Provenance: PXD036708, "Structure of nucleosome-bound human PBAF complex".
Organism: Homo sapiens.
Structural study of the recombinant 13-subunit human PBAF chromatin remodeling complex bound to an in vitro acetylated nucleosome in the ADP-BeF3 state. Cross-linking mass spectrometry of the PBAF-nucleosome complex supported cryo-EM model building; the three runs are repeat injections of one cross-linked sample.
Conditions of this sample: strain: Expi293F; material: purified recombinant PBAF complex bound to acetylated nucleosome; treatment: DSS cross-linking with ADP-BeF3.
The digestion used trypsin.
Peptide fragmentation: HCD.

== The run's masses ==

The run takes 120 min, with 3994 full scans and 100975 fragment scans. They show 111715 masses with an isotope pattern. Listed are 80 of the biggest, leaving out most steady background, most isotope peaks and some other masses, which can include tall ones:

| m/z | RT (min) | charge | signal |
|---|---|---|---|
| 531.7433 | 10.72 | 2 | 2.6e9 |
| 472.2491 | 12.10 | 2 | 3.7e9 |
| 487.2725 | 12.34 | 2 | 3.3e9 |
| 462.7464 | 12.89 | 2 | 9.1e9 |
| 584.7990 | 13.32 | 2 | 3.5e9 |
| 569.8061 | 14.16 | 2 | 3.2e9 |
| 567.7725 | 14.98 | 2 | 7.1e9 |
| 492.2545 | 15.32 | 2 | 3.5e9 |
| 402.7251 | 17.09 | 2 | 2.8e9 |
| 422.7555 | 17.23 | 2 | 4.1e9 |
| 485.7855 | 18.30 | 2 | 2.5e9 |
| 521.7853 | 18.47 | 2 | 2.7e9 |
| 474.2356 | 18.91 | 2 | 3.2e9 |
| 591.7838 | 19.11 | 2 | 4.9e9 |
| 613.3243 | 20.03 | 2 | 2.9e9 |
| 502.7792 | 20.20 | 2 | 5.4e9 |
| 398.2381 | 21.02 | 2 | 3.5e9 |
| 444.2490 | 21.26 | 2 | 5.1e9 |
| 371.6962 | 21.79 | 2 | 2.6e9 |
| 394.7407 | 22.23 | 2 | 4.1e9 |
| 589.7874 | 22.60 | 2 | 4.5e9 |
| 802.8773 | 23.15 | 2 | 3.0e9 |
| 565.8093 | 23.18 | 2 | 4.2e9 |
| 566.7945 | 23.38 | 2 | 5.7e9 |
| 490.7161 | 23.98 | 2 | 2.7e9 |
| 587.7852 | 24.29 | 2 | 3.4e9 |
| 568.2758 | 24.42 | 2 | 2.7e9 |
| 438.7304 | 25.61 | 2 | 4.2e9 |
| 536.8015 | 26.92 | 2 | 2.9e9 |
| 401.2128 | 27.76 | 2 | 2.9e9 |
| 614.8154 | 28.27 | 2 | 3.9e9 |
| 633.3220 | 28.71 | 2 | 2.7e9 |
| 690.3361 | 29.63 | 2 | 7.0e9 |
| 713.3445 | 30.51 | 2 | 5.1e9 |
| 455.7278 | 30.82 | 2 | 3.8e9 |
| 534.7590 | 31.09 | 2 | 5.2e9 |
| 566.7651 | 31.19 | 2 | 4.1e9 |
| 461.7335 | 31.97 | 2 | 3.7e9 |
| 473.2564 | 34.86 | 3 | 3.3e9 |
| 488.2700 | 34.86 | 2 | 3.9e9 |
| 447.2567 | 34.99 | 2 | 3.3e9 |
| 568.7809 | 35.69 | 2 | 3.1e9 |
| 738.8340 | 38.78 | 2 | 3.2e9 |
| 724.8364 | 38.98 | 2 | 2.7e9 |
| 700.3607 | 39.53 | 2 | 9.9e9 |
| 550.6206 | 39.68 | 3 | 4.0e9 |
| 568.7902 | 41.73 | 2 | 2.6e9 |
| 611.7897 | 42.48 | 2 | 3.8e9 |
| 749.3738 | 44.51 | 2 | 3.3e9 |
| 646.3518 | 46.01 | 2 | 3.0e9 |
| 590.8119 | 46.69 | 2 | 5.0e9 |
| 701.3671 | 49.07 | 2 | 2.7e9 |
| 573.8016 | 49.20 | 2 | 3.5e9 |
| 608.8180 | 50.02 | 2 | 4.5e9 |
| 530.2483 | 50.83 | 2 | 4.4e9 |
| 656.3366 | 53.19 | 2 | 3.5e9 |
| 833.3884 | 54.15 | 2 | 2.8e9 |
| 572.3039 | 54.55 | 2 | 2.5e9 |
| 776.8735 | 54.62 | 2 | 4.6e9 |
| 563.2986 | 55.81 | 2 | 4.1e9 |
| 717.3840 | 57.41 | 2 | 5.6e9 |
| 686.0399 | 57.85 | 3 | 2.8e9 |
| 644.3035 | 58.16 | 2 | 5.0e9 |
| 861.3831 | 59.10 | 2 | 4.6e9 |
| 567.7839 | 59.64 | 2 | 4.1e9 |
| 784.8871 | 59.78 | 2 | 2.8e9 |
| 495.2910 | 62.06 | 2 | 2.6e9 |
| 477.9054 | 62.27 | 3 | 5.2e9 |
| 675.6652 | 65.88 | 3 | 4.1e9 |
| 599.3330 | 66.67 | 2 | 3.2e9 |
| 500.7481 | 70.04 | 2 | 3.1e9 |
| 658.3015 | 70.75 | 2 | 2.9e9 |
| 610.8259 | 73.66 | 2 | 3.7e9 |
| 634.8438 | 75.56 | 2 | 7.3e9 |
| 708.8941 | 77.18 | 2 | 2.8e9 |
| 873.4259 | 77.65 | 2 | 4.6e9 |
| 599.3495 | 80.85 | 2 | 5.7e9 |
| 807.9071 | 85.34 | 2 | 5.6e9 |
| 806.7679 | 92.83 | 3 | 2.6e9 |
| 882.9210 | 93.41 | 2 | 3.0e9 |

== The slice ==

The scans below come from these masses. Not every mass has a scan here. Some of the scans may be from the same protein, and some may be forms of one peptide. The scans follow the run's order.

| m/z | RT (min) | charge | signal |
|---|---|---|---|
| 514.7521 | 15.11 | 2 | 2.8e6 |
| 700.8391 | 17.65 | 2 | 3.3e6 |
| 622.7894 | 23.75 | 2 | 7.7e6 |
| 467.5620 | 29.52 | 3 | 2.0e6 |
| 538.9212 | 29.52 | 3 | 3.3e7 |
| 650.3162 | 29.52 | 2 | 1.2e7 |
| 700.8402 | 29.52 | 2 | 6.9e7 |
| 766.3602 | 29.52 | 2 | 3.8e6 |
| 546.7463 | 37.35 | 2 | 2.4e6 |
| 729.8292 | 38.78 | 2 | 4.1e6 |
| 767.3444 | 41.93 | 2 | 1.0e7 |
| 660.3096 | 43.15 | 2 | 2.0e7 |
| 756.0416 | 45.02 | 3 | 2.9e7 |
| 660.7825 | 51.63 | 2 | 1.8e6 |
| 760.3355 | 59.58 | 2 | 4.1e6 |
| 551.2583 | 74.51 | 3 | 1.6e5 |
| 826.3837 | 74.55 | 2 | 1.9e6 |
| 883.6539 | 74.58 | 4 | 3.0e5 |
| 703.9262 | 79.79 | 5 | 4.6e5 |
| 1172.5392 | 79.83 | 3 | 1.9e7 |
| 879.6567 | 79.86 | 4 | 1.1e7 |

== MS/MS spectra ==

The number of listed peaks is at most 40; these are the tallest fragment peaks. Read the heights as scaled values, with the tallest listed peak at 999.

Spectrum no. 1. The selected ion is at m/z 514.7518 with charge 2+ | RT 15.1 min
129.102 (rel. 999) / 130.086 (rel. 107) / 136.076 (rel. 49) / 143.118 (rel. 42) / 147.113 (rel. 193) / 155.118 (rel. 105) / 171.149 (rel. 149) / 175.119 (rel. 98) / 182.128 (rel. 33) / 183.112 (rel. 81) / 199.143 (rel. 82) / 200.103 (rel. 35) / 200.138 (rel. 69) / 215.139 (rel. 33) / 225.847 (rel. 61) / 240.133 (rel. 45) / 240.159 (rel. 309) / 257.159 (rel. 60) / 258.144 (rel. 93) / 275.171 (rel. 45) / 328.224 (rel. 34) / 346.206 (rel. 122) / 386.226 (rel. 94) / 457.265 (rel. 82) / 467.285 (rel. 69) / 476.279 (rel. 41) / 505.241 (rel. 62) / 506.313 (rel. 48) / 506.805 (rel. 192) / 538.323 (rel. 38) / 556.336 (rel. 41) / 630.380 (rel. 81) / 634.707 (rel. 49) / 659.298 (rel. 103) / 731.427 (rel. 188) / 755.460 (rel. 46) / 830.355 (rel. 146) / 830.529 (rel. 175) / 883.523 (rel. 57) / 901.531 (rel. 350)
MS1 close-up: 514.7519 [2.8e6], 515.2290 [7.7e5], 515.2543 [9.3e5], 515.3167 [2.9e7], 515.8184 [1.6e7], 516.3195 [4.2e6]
Shortlist: {"VVGNPEEER": "low, 40%"}
From: SWI/SNF-related matrix-associated actin-dependent regulator of chromatin subfamily D member 1 (SMARCD1, Q96GM5), if the peptide is right
Fragment assignments: 171.149 is a2, 830.355 is y7, 659.298 is y5, 175.119 is y1, 199.143 is b2

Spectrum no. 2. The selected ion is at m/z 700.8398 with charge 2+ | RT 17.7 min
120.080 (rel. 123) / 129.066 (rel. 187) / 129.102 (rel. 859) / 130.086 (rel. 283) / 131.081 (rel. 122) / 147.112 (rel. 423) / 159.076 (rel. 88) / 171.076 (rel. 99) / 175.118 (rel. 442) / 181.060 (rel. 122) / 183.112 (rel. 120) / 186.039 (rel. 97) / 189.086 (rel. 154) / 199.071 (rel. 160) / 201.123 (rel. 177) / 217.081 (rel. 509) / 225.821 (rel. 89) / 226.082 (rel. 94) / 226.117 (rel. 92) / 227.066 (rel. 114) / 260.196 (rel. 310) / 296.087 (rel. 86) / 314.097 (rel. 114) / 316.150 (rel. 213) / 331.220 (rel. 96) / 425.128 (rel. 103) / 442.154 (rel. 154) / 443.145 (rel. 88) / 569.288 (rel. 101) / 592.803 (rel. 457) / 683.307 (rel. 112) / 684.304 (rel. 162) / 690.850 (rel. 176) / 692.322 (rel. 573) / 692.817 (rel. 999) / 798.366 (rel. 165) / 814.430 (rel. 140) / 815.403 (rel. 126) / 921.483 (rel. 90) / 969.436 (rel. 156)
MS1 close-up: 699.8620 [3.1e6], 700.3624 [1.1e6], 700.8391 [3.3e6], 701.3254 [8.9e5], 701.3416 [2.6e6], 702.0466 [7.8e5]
Shortlist: {"TDVVGNPEEERR": "fairly high, 90%"}
From: SWI/SNF-related matrix-associated actin-dependent regulator of chromatin subfamily D member 1 (SMARCD1, Q96GM5)
Fragment assignments: 692.322 is precursor-NH3++, 217.081 is b2, 592.803 is y10++, 175.118 is y1, 316.150 is b3, 798.366 is y6-NH3, 199.071 is b2-H2O, 969.436 is y8-NH3, 189.086 is a2, 815.403 is y6, 331.220 is y2

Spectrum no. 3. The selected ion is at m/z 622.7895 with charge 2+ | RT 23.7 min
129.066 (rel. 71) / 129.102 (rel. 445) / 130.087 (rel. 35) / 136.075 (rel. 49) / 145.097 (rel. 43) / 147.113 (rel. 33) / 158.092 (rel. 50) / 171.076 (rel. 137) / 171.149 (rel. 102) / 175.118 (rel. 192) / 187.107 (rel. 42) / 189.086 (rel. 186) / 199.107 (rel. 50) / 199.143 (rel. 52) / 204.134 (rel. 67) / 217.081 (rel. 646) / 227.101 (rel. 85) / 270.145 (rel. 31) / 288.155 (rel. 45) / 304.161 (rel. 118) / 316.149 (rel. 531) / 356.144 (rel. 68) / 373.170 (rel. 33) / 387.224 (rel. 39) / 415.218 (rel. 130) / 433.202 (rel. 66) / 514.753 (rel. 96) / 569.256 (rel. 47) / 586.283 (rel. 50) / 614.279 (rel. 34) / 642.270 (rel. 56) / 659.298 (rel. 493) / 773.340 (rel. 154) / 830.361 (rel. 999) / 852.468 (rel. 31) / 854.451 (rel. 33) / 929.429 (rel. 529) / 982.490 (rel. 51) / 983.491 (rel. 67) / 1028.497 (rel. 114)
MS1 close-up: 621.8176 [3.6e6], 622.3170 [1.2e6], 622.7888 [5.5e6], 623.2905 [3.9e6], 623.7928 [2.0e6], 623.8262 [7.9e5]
Compared with scan 2, the neutral mass is about 156.10 Da lighter. Recurring here: that scan's b2, b3 and y1. Moved by the same mass, divided by the ion's charge: scan 2's y6 to 659.298 (y5 here), y10++ to 514.753 (y9++ here).
Shortlist: {"TDVVGNPEEER": "high, 99%"}
From: SWI/SNF-related matrix-associated actin-dependent regulator of chromatin subfamily D member 1 (SMARCD1, Q96GM5)
Fragment assignments: 830.361 is y7, 217.081 is b2, 316.149 is b3, 929.429 is y8, 659.298 is y5, 175.118 is y1, 189.086 is a2, 773.340 is y6, 415.218 is b4, 304.161 is y2, 1028.497 is y9, 171.149 is internal-VV-CO, 514.753 is y9++, 227.101 is internal-PE, 356.144 is internal-PEE, 433.202 is y3, 642.270 is y5-NH3, 199.143 is internal-VV, 586.283 is b6, 158.092 is y1-NH3, 199.107 is internal-PE-CO, 569.256 is b6-NH3, 288.155 is a3, 387.224 is a4, 614.279 is precursor-NH3++

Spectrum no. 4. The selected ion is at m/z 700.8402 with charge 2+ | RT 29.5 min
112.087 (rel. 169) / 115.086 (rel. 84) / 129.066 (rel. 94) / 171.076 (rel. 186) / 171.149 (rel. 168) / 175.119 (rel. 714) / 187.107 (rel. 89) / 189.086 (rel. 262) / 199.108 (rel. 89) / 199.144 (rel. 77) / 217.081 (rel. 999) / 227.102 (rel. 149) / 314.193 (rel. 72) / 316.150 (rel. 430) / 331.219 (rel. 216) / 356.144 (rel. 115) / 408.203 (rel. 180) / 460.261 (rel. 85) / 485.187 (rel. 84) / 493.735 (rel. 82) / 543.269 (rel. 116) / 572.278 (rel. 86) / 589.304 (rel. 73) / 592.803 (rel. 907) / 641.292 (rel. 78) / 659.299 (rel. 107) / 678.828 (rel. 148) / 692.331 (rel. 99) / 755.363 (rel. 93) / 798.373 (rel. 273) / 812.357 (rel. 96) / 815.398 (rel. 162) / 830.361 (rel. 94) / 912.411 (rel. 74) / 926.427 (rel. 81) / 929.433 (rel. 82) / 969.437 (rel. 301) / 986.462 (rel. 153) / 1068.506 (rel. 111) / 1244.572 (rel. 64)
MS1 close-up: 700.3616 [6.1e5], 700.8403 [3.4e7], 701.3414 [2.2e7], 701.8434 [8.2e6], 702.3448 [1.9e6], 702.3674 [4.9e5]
The same precursor as scan 2, but 12 min later. Recurring here: scan 2's b2, b3, y1, y2, y6 and y10++.
Shortlist: {"TDVVGNPEEERR": "high, 99%"}
From: SWI/SNF-related matrix-associated actin-dependent regulator of chromatin subfamily D member 1 (SMARCD1, Q96GM5)
Fragment assignments: 217.081 is b2, 592.803 is y10++, 175.119 is y1, 316.150 is b3, 969.437 is y8-NH3, 798.373 is y6-NH3, 189.086 is a2, 331.219 is y2, 408.203 is y6++, 112.087 is imm R-NH3, 171.149 is internal-VV-CO, 815.398 is y6, 986.462 is y8, 227.102 is internal-PE, 543.269 is y9++, 356.144 is internal-PEE, 1068.506 is y9-NH3, 692.331 is precursor-NH3++, 199.108 is internal-PE-CO, 572.278 is y4-NH3, 460.261 is y3, 485.187 is internal-PEEE, 493.735 is y8++, 929.433 is y7, 641.292 is internal-PEEER, 199.144 is internal-VV, 912.411 is y7-NH3, 589.304 is y4, 314.193 is y2-NH3

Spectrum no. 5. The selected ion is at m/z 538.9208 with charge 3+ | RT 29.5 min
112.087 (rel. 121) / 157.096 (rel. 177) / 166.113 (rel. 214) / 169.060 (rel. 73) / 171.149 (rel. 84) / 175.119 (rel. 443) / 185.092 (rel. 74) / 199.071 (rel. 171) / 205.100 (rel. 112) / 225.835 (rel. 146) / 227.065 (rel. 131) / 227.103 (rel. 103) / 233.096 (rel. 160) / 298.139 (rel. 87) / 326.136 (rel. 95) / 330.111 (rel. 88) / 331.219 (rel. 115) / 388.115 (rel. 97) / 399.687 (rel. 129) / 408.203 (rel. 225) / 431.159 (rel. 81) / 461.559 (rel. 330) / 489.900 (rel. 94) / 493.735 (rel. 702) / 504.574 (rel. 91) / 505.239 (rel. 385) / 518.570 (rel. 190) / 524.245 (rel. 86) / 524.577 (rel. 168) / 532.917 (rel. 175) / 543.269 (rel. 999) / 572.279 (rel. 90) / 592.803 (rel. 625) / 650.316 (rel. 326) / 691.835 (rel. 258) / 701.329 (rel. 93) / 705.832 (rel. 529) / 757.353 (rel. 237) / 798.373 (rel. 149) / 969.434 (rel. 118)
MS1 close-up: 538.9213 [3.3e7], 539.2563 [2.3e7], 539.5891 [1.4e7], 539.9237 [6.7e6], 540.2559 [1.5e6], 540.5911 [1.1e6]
Relative to scan 4, this peptide measures about 214.07 Da heavier. The two peak together, so the shorter may have broken off the longer in the ion source. Recurring here: that scan's y1, y2, y6++, y8++, y9++ and y10++. Moved by the same mass: scan 4's b2 to 431.159 (b4 here).
Shortlist: {"TMT(-h2o)DVVGNPEEERR": "fairly high, 85%"}
From: SWI/SNF-related matrix-associated actin-dependent regulator of chromatin subfamily D member 1 (SMARCD1, Q96GM5)
Fragment assignments: 543.269 is y9++, 493.735 is y8++, 592.803 is y10++, 175.119 is y1, 505.239 is y13+++, 461.559 is y12+++, 650.316 is y11++, 691.835 is y12++, 757.353 is y13++, 408.203 is y6++, 166.113 is y2++, 157.096 is internal-VG, 532.917 is precursor-H2O+++, 199.071 is internal-T(-h2o)D, 233.096 is b2, 798.373 is y6-NH3, 399.687 is y6-NH3++, 112.087 is imm R-NH3, 969.434 is y8-NH3, 331.219 is y2, 205.100 is a2, 227.103 is internal-PE, 572.279 is y4-NH3, 330.111 is internal-MT(-h2o)D, 298.139 is internal-T(-h2o)DV, 431.159 is b4

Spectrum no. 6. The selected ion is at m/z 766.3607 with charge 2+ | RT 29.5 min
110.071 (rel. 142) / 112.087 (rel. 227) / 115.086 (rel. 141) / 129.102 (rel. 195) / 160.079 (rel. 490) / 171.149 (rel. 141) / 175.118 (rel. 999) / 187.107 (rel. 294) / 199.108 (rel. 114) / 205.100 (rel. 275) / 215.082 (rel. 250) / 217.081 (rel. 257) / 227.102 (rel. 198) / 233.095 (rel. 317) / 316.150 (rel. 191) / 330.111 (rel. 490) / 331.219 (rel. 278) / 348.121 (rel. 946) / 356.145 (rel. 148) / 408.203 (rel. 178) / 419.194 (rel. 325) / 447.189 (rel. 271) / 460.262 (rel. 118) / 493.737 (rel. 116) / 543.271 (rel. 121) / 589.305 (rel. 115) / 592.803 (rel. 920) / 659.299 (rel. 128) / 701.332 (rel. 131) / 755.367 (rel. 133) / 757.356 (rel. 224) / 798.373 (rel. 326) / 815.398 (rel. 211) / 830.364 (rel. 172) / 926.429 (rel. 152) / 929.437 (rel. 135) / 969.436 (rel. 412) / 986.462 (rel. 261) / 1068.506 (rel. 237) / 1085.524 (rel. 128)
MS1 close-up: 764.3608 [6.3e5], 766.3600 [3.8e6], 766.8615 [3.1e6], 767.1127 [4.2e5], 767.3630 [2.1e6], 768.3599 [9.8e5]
Compared with scan 4, the neutral mass is about 131.04 Da heavier. The two peak together, so the shorter may have broken off the longer in the ion source. Shared peaks include scan 4's y4, y6, y6++, y7, y8, y8++, y9++ and y10++. Shifted by that mass: scan 4's b2 to 348.121 (b3 here), b3 to 447.189 (b4 here).
Shortlist: {"MTDVVGNPEEERR": "high, 99%"}
From: SWI/SNF-related matrix-associated actin-dependent regulator of chromatin subfamily D member 1 (SMARCD1, Q96GM5)
Fragment assignments: 175.118 is y1, 348.121 is b3, 592.803 is y10++, 330.111 is b3-H2O, 969.436 is y8-NH3, 798.373 is y6-NH3, 419.194 is a4, 233.095 is b2, 331.219 is y2, 205.100 is a2, 447.189 is b4, 986.462 is y8, 217.081 is internal-TD, 215.082 is b2-H2O, 1068.506 is y9-NH3, 112.087 is imm R-NH3, 757.356 is precursor-H2O++, 815.398 is y6, 227.102 is internal-PE, 316.150 is internal-TDV, 408.203 is y6++, 356.145 is internal-PEE, 929.437 is y7, 1085.524 is y9, 543.271 is y9++, 460.262 is y3, 493.737 is y8++, 589.305 is y4, 199.108 is internal-PE-CO

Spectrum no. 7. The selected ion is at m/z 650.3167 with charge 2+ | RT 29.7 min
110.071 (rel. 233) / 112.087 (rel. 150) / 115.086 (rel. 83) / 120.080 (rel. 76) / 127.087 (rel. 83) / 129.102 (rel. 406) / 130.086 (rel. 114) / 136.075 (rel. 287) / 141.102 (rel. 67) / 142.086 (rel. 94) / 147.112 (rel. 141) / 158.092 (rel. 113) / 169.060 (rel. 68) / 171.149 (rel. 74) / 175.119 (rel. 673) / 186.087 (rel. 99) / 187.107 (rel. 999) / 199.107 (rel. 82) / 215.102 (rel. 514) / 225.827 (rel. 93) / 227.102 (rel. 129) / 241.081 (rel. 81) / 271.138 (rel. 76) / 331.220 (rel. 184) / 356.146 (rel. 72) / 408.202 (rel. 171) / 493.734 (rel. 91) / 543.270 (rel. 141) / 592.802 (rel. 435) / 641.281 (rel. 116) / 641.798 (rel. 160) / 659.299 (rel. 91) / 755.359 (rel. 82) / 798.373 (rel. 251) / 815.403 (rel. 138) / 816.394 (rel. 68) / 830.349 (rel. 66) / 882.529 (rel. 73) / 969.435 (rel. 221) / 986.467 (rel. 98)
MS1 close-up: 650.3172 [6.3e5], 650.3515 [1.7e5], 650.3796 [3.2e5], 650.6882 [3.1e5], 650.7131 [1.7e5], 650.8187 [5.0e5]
Relative to scan 2, the neutral mass is about 101.05 Da lighter. Shared peaks include scan 2's y1, y2, y6 and y10++. Shifted by that mass: scan 2's b3 to 215.102 (b2 here).
Shortlist: {"DVVGNPEEERR": "high, 99%"}
From: SWI/SNF-related matrix-associated actin-dependent regulator of chromatin subfamily D member 1 (SMARCD1, Q96GM5)
Fragment assignments: 187.107 is a2, 175.119 is y1, 215.102 is b2, 592.802 is y10++, 798.373 is y6-NH3, 331.220 is y2, 408.202 is y6++, 641.798 is precursor-NH3++, 112.087 is imm R-NH3, 543.270 is y9++, 815.403 is y6, 227.102 is internal-PE, 158.092 is y1-NH3, 986.467 is y8, 493.734 is y8++, 199.107 is internal-PE-CO, 271.138 is internal-VGN, 356.146 is internal-PEE

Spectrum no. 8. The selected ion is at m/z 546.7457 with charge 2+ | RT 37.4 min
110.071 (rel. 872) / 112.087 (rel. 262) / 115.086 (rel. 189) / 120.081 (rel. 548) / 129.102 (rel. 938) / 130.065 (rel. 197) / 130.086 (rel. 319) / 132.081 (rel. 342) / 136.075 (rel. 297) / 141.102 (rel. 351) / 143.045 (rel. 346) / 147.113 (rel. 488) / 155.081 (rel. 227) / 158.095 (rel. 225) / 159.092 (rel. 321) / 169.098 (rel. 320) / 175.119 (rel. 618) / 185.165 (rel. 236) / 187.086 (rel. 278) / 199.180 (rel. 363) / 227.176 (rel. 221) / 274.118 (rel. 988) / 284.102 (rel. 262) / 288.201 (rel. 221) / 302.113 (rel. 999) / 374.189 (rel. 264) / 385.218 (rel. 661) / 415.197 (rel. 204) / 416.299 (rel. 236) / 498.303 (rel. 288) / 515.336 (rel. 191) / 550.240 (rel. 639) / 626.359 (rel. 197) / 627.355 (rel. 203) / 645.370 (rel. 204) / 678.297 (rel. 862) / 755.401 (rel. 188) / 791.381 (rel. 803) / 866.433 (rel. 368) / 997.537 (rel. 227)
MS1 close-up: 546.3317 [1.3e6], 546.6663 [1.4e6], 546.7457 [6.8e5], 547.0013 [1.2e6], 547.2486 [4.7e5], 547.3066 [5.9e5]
Shortlist: {"DWLQSQC(cam)R": "high, 98%"}
From: SWI/SNF-related matrix-associated actin-dependent regulator of chromatin subfamily D member 1 (SMARCD1, Q96GM5)
Fragment assignments: 302.113 is b2, 274.118 is a2, 678.297 is y5, 791.381 is y6, 550.240 is y4, 175.119 is y1, 159.092 is imm W, 112.087 is imm R-NH3, 284.102 is b2-H2O, 158.095 is y1-NH3, 415.197 is b3

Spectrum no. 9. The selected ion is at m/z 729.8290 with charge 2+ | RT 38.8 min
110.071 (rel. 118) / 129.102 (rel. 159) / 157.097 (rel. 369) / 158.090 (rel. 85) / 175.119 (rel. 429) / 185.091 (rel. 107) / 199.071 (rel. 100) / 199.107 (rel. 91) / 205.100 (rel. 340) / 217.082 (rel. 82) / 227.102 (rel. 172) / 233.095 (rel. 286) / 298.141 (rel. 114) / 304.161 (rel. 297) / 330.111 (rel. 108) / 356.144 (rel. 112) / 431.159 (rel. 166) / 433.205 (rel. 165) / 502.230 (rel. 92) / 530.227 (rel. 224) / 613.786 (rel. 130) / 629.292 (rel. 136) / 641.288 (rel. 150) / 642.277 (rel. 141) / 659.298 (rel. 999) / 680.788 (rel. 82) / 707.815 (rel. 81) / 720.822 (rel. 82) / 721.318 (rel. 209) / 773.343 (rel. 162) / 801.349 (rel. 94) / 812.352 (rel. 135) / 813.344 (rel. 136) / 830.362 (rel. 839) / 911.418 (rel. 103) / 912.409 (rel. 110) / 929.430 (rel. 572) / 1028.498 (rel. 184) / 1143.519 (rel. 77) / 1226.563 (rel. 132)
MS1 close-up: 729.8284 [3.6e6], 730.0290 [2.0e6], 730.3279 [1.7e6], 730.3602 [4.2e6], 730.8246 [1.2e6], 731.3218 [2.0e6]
Compared with scan 5, this peptide measures about 156.10 Da lighter. Recurring here: that scan's b2, b4 and y1. Moved by the same mass, divided by the ion's charge: that scan's y12++ to 613.786 (y11++ here).
Shortlist: {"TMT(-h2o)DVVGNPEEER": "fairly high, 85%", "TMTD(-h2o)VVGNPEEER": "very low, 5%"}
The fragments leave the site open.
From: SWI/SNF-related matrix-associated actin-dependent regulator of chromatin subfamily D member 1 (SMARCD1, Q96GM5)
Fragment assignments (first sequence): 659.298 is y5, 830.362 is y7, 929.430 is y8, 175.119 is y1, 157.097 is internal-VG, 205.100 is a2, 304.161 is y2, 233.095 is b2, 530.227 is b5, 721.318 is precursor-NH3++, 1028.498 is y9, 227.102 is internal-PE, 431.159 is b4, 433.205 is y3, 773.343 is y6, 129.102 is internal-VG-CO, 641.288 is y5-H2O, 642.277 is y5-NH3, 629.292 is b6, 813.344 is y7-NH3, 812.352 is y7-H2O, 1226.563 is y11, 613.786 is y11++, 298.141 is internal-T(-h2o)DV, 356.144 is internal-PEE, 912.409 is y8-NH3, 330.111 is internal-MT(-h2o)D, 911.418 is y8-H2O, 199.071 is internal-T(-h2o)D, 502.230 is a5, 199.107 is internal-PE-CO, 158.090 is y1-NH3, 720.822 is precursor-H2O++, 1143.519 is y10

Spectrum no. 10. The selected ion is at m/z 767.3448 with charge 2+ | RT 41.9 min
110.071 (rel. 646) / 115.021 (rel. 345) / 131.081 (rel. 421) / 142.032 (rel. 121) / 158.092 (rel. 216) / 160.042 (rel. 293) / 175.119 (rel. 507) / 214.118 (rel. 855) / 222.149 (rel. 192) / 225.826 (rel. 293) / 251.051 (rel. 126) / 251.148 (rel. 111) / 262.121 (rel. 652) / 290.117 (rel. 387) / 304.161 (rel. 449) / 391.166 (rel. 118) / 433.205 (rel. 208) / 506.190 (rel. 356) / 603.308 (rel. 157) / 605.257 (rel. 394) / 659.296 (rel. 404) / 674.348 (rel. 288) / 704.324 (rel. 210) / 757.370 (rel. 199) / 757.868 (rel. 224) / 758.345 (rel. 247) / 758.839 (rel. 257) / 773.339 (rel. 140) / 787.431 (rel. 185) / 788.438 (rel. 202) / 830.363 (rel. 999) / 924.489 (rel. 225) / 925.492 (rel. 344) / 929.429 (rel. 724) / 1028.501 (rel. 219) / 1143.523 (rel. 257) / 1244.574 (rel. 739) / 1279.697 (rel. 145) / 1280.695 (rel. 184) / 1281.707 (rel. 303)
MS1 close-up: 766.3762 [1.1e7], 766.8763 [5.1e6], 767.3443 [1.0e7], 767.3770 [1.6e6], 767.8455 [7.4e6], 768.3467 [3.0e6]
Shortlist: {"(cam)-TMTDVVGNPEEER": "low, 45%", "TM(cam)TDVVGNPEEER": "very low, 30%"}
The fragments leave the site open.
From: SWI/SNF-related matrix-associated actin-dependent regulator of chromatin subfamily D member 1 (SMARCD1, Q96GM5), if the peptide is right
Fragment assignments (first sequence): 830.363 is y7, 1244.574 is y11, 929.429 is y8, 262.121 is a2, 175.119 is y1, 304.161 is y2, 131.081 is a1, 659.296 is y5, 605.257 is b5, 290.117 is b2, 506.190 is b4, 758.839 is precursor-NH3++, 1143.523 is y10, 758.345 is precursor-H2O++, 1028.501 is y9, 158.092 is y1-NH3, 704.324 is b6, 433.205 is y3, 773.339 is y6, 391.166 is b3

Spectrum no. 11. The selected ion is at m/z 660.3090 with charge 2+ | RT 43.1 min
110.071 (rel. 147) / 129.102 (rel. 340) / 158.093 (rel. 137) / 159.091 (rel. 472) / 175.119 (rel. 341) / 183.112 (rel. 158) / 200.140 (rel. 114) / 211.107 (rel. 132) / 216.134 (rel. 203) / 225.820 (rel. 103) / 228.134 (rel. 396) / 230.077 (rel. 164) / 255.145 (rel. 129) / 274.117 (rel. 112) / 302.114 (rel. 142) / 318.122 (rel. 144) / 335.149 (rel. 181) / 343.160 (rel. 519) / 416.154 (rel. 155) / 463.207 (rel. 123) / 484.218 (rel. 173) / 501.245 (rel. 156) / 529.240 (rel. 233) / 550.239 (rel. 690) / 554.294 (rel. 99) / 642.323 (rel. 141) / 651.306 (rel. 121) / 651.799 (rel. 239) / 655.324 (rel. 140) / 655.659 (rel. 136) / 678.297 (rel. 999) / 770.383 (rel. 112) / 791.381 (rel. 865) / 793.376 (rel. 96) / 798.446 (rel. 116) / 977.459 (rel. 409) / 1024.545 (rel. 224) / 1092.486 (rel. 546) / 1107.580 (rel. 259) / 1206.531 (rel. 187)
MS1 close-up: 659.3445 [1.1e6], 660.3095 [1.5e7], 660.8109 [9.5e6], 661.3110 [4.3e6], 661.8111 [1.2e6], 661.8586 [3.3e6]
Against scan 8, the neutral mass is about 227.13 Da heavier. Shared peaks include that scan's y1, y4, y5 and y6. Shifted by that mass: scan 8's b2 to 529.240 (b4 here), b3 to 642.323 (b5 here).
Shortlist: {"INDWLQSQC(cam)R": "high, 99%"}
From: SWI/SNF-related matrix-associated actin-dependent regulator of chromatin subfamily D member 1 (SMARCD1, Q96GM5)
Fragment assignments: 678.297 is y5, 791.381 is y6, 550.239 is y4, 1092.486 is y8, 343.160 is b3, 159.091 is imm W, 977.459 is y7, 228.134 is b2, 175.119 is y1, 651.799 is precursor-NH3++, 529.240 is b4, 1206.531 is y9, 335.149 is y2, 230.077 is internal-ND, 501.245 is a4, 416.154 is internal-NDW, 318.122 is y2-NH3, 302.114 is internal-DW, 642.323 is b5, 158.093 is y1-NH3, 211.107 is b2-NH3, 463.207 is y3, 651.306 is precursor-H2O++, 200.140 is a2, 770.383 is b6, 274.117 is internal-DW-CO

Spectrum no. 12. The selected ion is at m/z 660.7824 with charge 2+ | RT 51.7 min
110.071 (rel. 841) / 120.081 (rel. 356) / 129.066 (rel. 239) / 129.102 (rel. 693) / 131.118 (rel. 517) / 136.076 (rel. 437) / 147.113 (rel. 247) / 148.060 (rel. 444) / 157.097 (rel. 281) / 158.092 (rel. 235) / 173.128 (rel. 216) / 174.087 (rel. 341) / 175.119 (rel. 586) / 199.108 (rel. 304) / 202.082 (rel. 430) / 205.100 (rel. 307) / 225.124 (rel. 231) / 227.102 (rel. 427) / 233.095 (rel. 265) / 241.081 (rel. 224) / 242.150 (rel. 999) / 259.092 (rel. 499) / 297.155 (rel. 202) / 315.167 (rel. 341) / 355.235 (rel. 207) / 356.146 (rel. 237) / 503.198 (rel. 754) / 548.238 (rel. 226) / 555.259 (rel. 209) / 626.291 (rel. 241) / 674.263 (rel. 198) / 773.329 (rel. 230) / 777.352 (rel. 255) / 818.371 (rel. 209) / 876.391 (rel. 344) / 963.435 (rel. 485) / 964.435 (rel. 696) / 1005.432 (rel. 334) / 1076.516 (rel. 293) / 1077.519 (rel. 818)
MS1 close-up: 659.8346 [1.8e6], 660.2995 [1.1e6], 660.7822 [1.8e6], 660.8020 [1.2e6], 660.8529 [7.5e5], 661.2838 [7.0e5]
Shortlist: {"TMTDVVGNPEEE": "fairly high, 85%"}
From: SWI/SNF-related matrix-associated actin-dependent regulator of chromatin subfamily D member 1 (SMARCD1, Q96GM5)
Fragment assignments: 503.198 is y4, 259.092 is y2-H2O, 148.060 is y1, 205.100 is a2, 233.095 is b2, 356.146 is internal-PEE, 773.329 is y7, 548.238 is b5, 818.371 is b8, 674.263 is y6

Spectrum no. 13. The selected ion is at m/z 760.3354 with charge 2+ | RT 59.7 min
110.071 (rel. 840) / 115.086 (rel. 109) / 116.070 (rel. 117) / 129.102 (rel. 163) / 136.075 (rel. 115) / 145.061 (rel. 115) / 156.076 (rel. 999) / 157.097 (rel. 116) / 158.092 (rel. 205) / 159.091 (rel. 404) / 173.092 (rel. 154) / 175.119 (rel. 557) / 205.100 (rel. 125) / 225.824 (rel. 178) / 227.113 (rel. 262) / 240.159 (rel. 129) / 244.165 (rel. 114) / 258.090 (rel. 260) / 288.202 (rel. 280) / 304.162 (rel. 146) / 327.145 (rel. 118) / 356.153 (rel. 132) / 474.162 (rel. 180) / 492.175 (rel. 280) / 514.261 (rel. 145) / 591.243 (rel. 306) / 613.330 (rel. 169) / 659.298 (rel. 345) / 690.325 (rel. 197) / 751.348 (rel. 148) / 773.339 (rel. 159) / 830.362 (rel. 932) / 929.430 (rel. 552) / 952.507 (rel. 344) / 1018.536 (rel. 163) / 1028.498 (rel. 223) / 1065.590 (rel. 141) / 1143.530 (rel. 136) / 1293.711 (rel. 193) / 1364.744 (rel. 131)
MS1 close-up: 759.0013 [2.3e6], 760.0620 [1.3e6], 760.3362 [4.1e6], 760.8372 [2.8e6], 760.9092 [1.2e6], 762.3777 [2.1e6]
Relative to scan 9, the neutral mass is about 61.01 Da heavier. The peaks in common include scan 9's y1, y2, y5, y6, y7, y8, y9 and y10. Moved by the same mass: that scan's b4 to 492.175, b5 to 591.243.
Shortlist: {"(carb)-TMTDVVGNPEEER": "fairly high, 90%"}
From: SWI/SNF-related matrix-associated actin-dependent regulator of chromatin subfamily D member 1 (SMARCD1, Q96GM5)
Fragment assignments: 830.362 is y7, 175.119 is y1, 929.430 is y8, 659.298 is y5, 591.243 is b5, 492.175 is b4, 258.090 is b2-H2O, 1028.498 is y9, 158.092 is y1-NH3, 474.162 is b4-H2O, 129.102 is internal-VG-CO, 773.339 is y6, 304.162 is y2, 1143.530 is y10, 157.097 is internal-VG, 145.061 is b1

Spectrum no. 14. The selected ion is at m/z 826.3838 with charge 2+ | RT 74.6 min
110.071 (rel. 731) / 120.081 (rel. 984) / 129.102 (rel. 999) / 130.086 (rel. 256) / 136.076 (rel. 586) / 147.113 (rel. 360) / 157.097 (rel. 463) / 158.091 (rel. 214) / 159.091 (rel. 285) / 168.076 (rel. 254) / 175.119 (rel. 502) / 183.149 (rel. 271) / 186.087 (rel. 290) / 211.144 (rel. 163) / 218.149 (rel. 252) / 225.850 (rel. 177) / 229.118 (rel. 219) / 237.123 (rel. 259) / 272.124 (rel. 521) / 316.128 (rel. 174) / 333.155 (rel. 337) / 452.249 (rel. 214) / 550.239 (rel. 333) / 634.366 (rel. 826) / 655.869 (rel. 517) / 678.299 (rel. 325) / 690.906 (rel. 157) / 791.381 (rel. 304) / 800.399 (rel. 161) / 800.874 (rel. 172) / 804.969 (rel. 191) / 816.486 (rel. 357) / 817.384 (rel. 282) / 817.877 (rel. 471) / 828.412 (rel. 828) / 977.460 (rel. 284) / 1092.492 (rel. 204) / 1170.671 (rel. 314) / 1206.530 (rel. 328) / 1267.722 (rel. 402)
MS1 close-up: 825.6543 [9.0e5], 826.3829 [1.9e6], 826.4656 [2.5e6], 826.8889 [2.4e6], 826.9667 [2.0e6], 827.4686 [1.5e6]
Against scan 11, the neutral mass is about 332.15 Da heavier. Shared peaks include that scan's y1, y4, y5, y6, y7, y8 and y9.
Shortlist: {"QGFINDWLQSQC(cam)R": "high, 99%"}
From: SWI/SNF-related matrix-associated actin-dependent regulator of chromatin subfamily D member 1 (SMARCD1, Q96GM5)
Fragment assignments: 120.081 is imm F, 175.119 is y1, 817.877 is precursor-NH3++, 333.155 is b3, 550.239 is y4, 1206.530 is y9, 678.299 is y5, 791.381 is y6, 186.087 is b2, 159.091 is imm W, 977.460 is y7, 817.384 is precursor-H2O++, 168.076 is b2-H2O, 158.091 is a2, 1092.492 is y8, 316.128 is b3-NH3

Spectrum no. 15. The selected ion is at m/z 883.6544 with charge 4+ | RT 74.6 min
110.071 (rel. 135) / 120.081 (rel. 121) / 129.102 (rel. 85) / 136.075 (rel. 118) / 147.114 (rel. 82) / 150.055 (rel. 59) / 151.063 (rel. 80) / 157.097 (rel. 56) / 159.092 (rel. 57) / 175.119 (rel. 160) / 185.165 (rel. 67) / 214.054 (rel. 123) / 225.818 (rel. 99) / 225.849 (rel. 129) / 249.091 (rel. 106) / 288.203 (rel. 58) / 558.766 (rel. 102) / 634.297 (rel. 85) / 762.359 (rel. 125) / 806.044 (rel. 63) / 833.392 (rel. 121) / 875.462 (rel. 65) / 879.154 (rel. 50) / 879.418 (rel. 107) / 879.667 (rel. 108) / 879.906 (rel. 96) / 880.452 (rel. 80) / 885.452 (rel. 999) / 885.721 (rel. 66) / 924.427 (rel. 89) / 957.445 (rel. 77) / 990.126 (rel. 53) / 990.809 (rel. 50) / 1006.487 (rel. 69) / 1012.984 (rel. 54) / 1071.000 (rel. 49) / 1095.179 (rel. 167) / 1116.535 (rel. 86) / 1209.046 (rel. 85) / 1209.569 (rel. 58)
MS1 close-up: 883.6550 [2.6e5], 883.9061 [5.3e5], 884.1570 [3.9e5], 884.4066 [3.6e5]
Shortlist: {"TM(ox)TDVVGNPEEERRAEFYFQPWAQEAVC(cam)R": "fairly high, 90%"}
From: SWI/SNF-related matrix-associated actin-dependent regulator of chromatin subfamily D member 1 (SMARCD1, Q96GM5)
Fragment assignments: 1095.179 is y27+++, 175.119 is y1, 762.359 is y6, 833.392 is y7, 120.081 is imm F, 136.075 is imm Y, 249.091 is b2, 558.766 is y9++, 1116.535 is y9, 634.297 is y5, 806.044 is b20+++, 159.092 is imm W, 990.126 is y24+++, 879.154 is precursor-H2O++++, 1071.000 is b18++

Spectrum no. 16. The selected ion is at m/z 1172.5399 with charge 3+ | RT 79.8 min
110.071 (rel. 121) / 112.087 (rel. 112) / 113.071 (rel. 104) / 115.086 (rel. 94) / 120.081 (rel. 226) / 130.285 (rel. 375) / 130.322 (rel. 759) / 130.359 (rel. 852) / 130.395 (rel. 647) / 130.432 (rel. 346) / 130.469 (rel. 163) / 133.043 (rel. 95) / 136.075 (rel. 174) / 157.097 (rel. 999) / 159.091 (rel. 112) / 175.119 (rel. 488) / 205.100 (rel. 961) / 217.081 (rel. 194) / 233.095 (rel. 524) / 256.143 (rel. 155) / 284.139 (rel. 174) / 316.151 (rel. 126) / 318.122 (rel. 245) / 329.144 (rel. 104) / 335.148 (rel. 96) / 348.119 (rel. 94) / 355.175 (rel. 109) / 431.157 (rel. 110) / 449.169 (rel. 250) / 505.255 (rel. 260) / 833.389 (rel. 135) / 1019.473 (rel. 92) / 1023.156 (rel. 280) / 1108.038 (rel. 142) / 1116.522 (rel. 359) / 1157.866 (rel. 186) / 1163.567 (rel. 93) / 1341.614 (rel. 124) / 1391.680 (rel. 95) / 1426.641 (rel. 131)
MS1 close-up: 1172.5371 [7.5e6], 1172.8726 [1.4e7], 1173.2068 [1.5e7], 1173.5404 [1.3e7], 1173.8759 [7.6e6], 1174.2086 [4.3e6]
Against scan 15, this peptide measures about 15.99 Da lighter. Recurring here: scan 15's y1, y7 and y9. Moved by the same mass: that scan's b2 to 233.095.
Shortlist: {"TMTDVVGNPEEERRAEFYFQPWAQEAVC(cam)R": "fairly high, 90%"}
From: SWI/SNF-related matrix-associated actin-dependent regulator of chromatin subfamily D member 1 (SMARCD1, Q96GM5)
Fragment assignments: 205.100 is a2, 233.095 is b2, 175.119 is y1, 1116.522 is y9, 505.255 is y4, 449.169 is b4, 318.122 is y2-NH3, 120.081 is imm F, 136.075 is imm Y, 833.389 is y7, 1426.641 is y23-NH3++, 316.151 is internal-TDV, 159.091 is imm W, 112.087 is imm R-NH3, 431.157 is b4-H2O, 355.175 is internal-PWA, 329.144 is internal-AQE, 335.148 is y2, 133.043 is imm C(cam), 348.119 is internal-MTD, 1019.473 is y8

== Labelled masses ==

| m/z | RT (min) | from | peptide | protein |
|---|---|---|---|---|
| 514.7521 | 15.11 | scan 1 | VVGNPEEER (only a guess) | SMARCD1, if the peptide is right |
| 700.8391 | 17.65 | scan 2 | TDVVGNPEEERR | SMARCD1 |
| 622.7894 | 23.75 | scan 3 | TDVVGNPEEER | SMARCD1 |
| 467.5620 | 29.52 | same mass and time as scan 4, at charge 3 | TDVVGNPEEERR | SMARCD1 |
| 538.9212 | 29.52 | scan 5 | TMT(-h2o)DVVGNPEEERR | SMARCD1 |
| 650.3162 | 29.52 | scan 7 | DVVGNPEEERR | SMARCD1 |
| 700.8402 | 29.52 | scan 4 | TDVVGNPEEERR | SMARCD1 |
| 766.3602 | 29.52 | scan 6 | MTDVVGNPEEERR | SMARCD1 |
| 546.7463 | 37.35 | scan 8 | DWLQSQC(cam)R | SMARCD1 |
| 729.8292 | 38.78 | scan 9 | TMT(-h2o)DVVGNPEEER (site uncertain) | SMARCD1 |
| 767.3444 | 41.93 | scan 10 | (cam)-TMTDVVGNPEEER (only a guess) | SMARCD1, if the peptide is right |
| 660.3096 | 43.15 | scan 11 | INDWLQSQC(cam)R | SMARCD1 |
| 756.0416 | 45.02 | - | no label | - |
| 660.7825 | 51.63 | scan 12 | TMTDVVGNPEEE | SMARCD1 |
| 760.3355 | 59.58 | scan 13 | (carb)-TMTDVVGNPEEER | SMARCD1 |
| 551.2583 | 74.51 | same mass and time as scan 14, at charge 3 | QGFINDWLQSQC(cam)R | SMARCD1 |
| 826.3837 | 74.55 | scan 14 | QGFINDWLQSQC(cam)R | SMARCD1 |
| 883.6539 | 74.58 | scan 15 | TM(ox)TDVVGNPEEERRAEFYFQPWAQEAVC(cam)R | SMARCD1 |
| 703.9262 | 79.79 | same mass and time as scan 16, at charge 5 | TMTDVVGNPEEERRAEFYFQPWAQEAVC(cam)R | SMARCD1 |
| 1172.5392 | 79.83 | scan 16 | TMTDVVGNPEEERRAEFYFQPWAQEAVC(cam)R | SMARCD1 |
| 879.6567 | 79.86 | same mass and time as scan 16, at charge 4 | TMTDVVGNPEEERRAEFYFQPWAQEAVC(cam)R | SMARCD1 |

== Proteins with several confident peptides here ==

- Scans 2, 3, 4, 5, 6, 7, 8, 9, 11, 12, 13, 14, 15 and 16: 11 peptides of SWI/SNF-related matrix-associated actin-dependent regulator of chromatin subfamily D member 1 (SMARCD1, Q96GM5). These scans cover residues 449-461 and 465-493 of its 515 residues. Scans 1 and 10 may belong here too.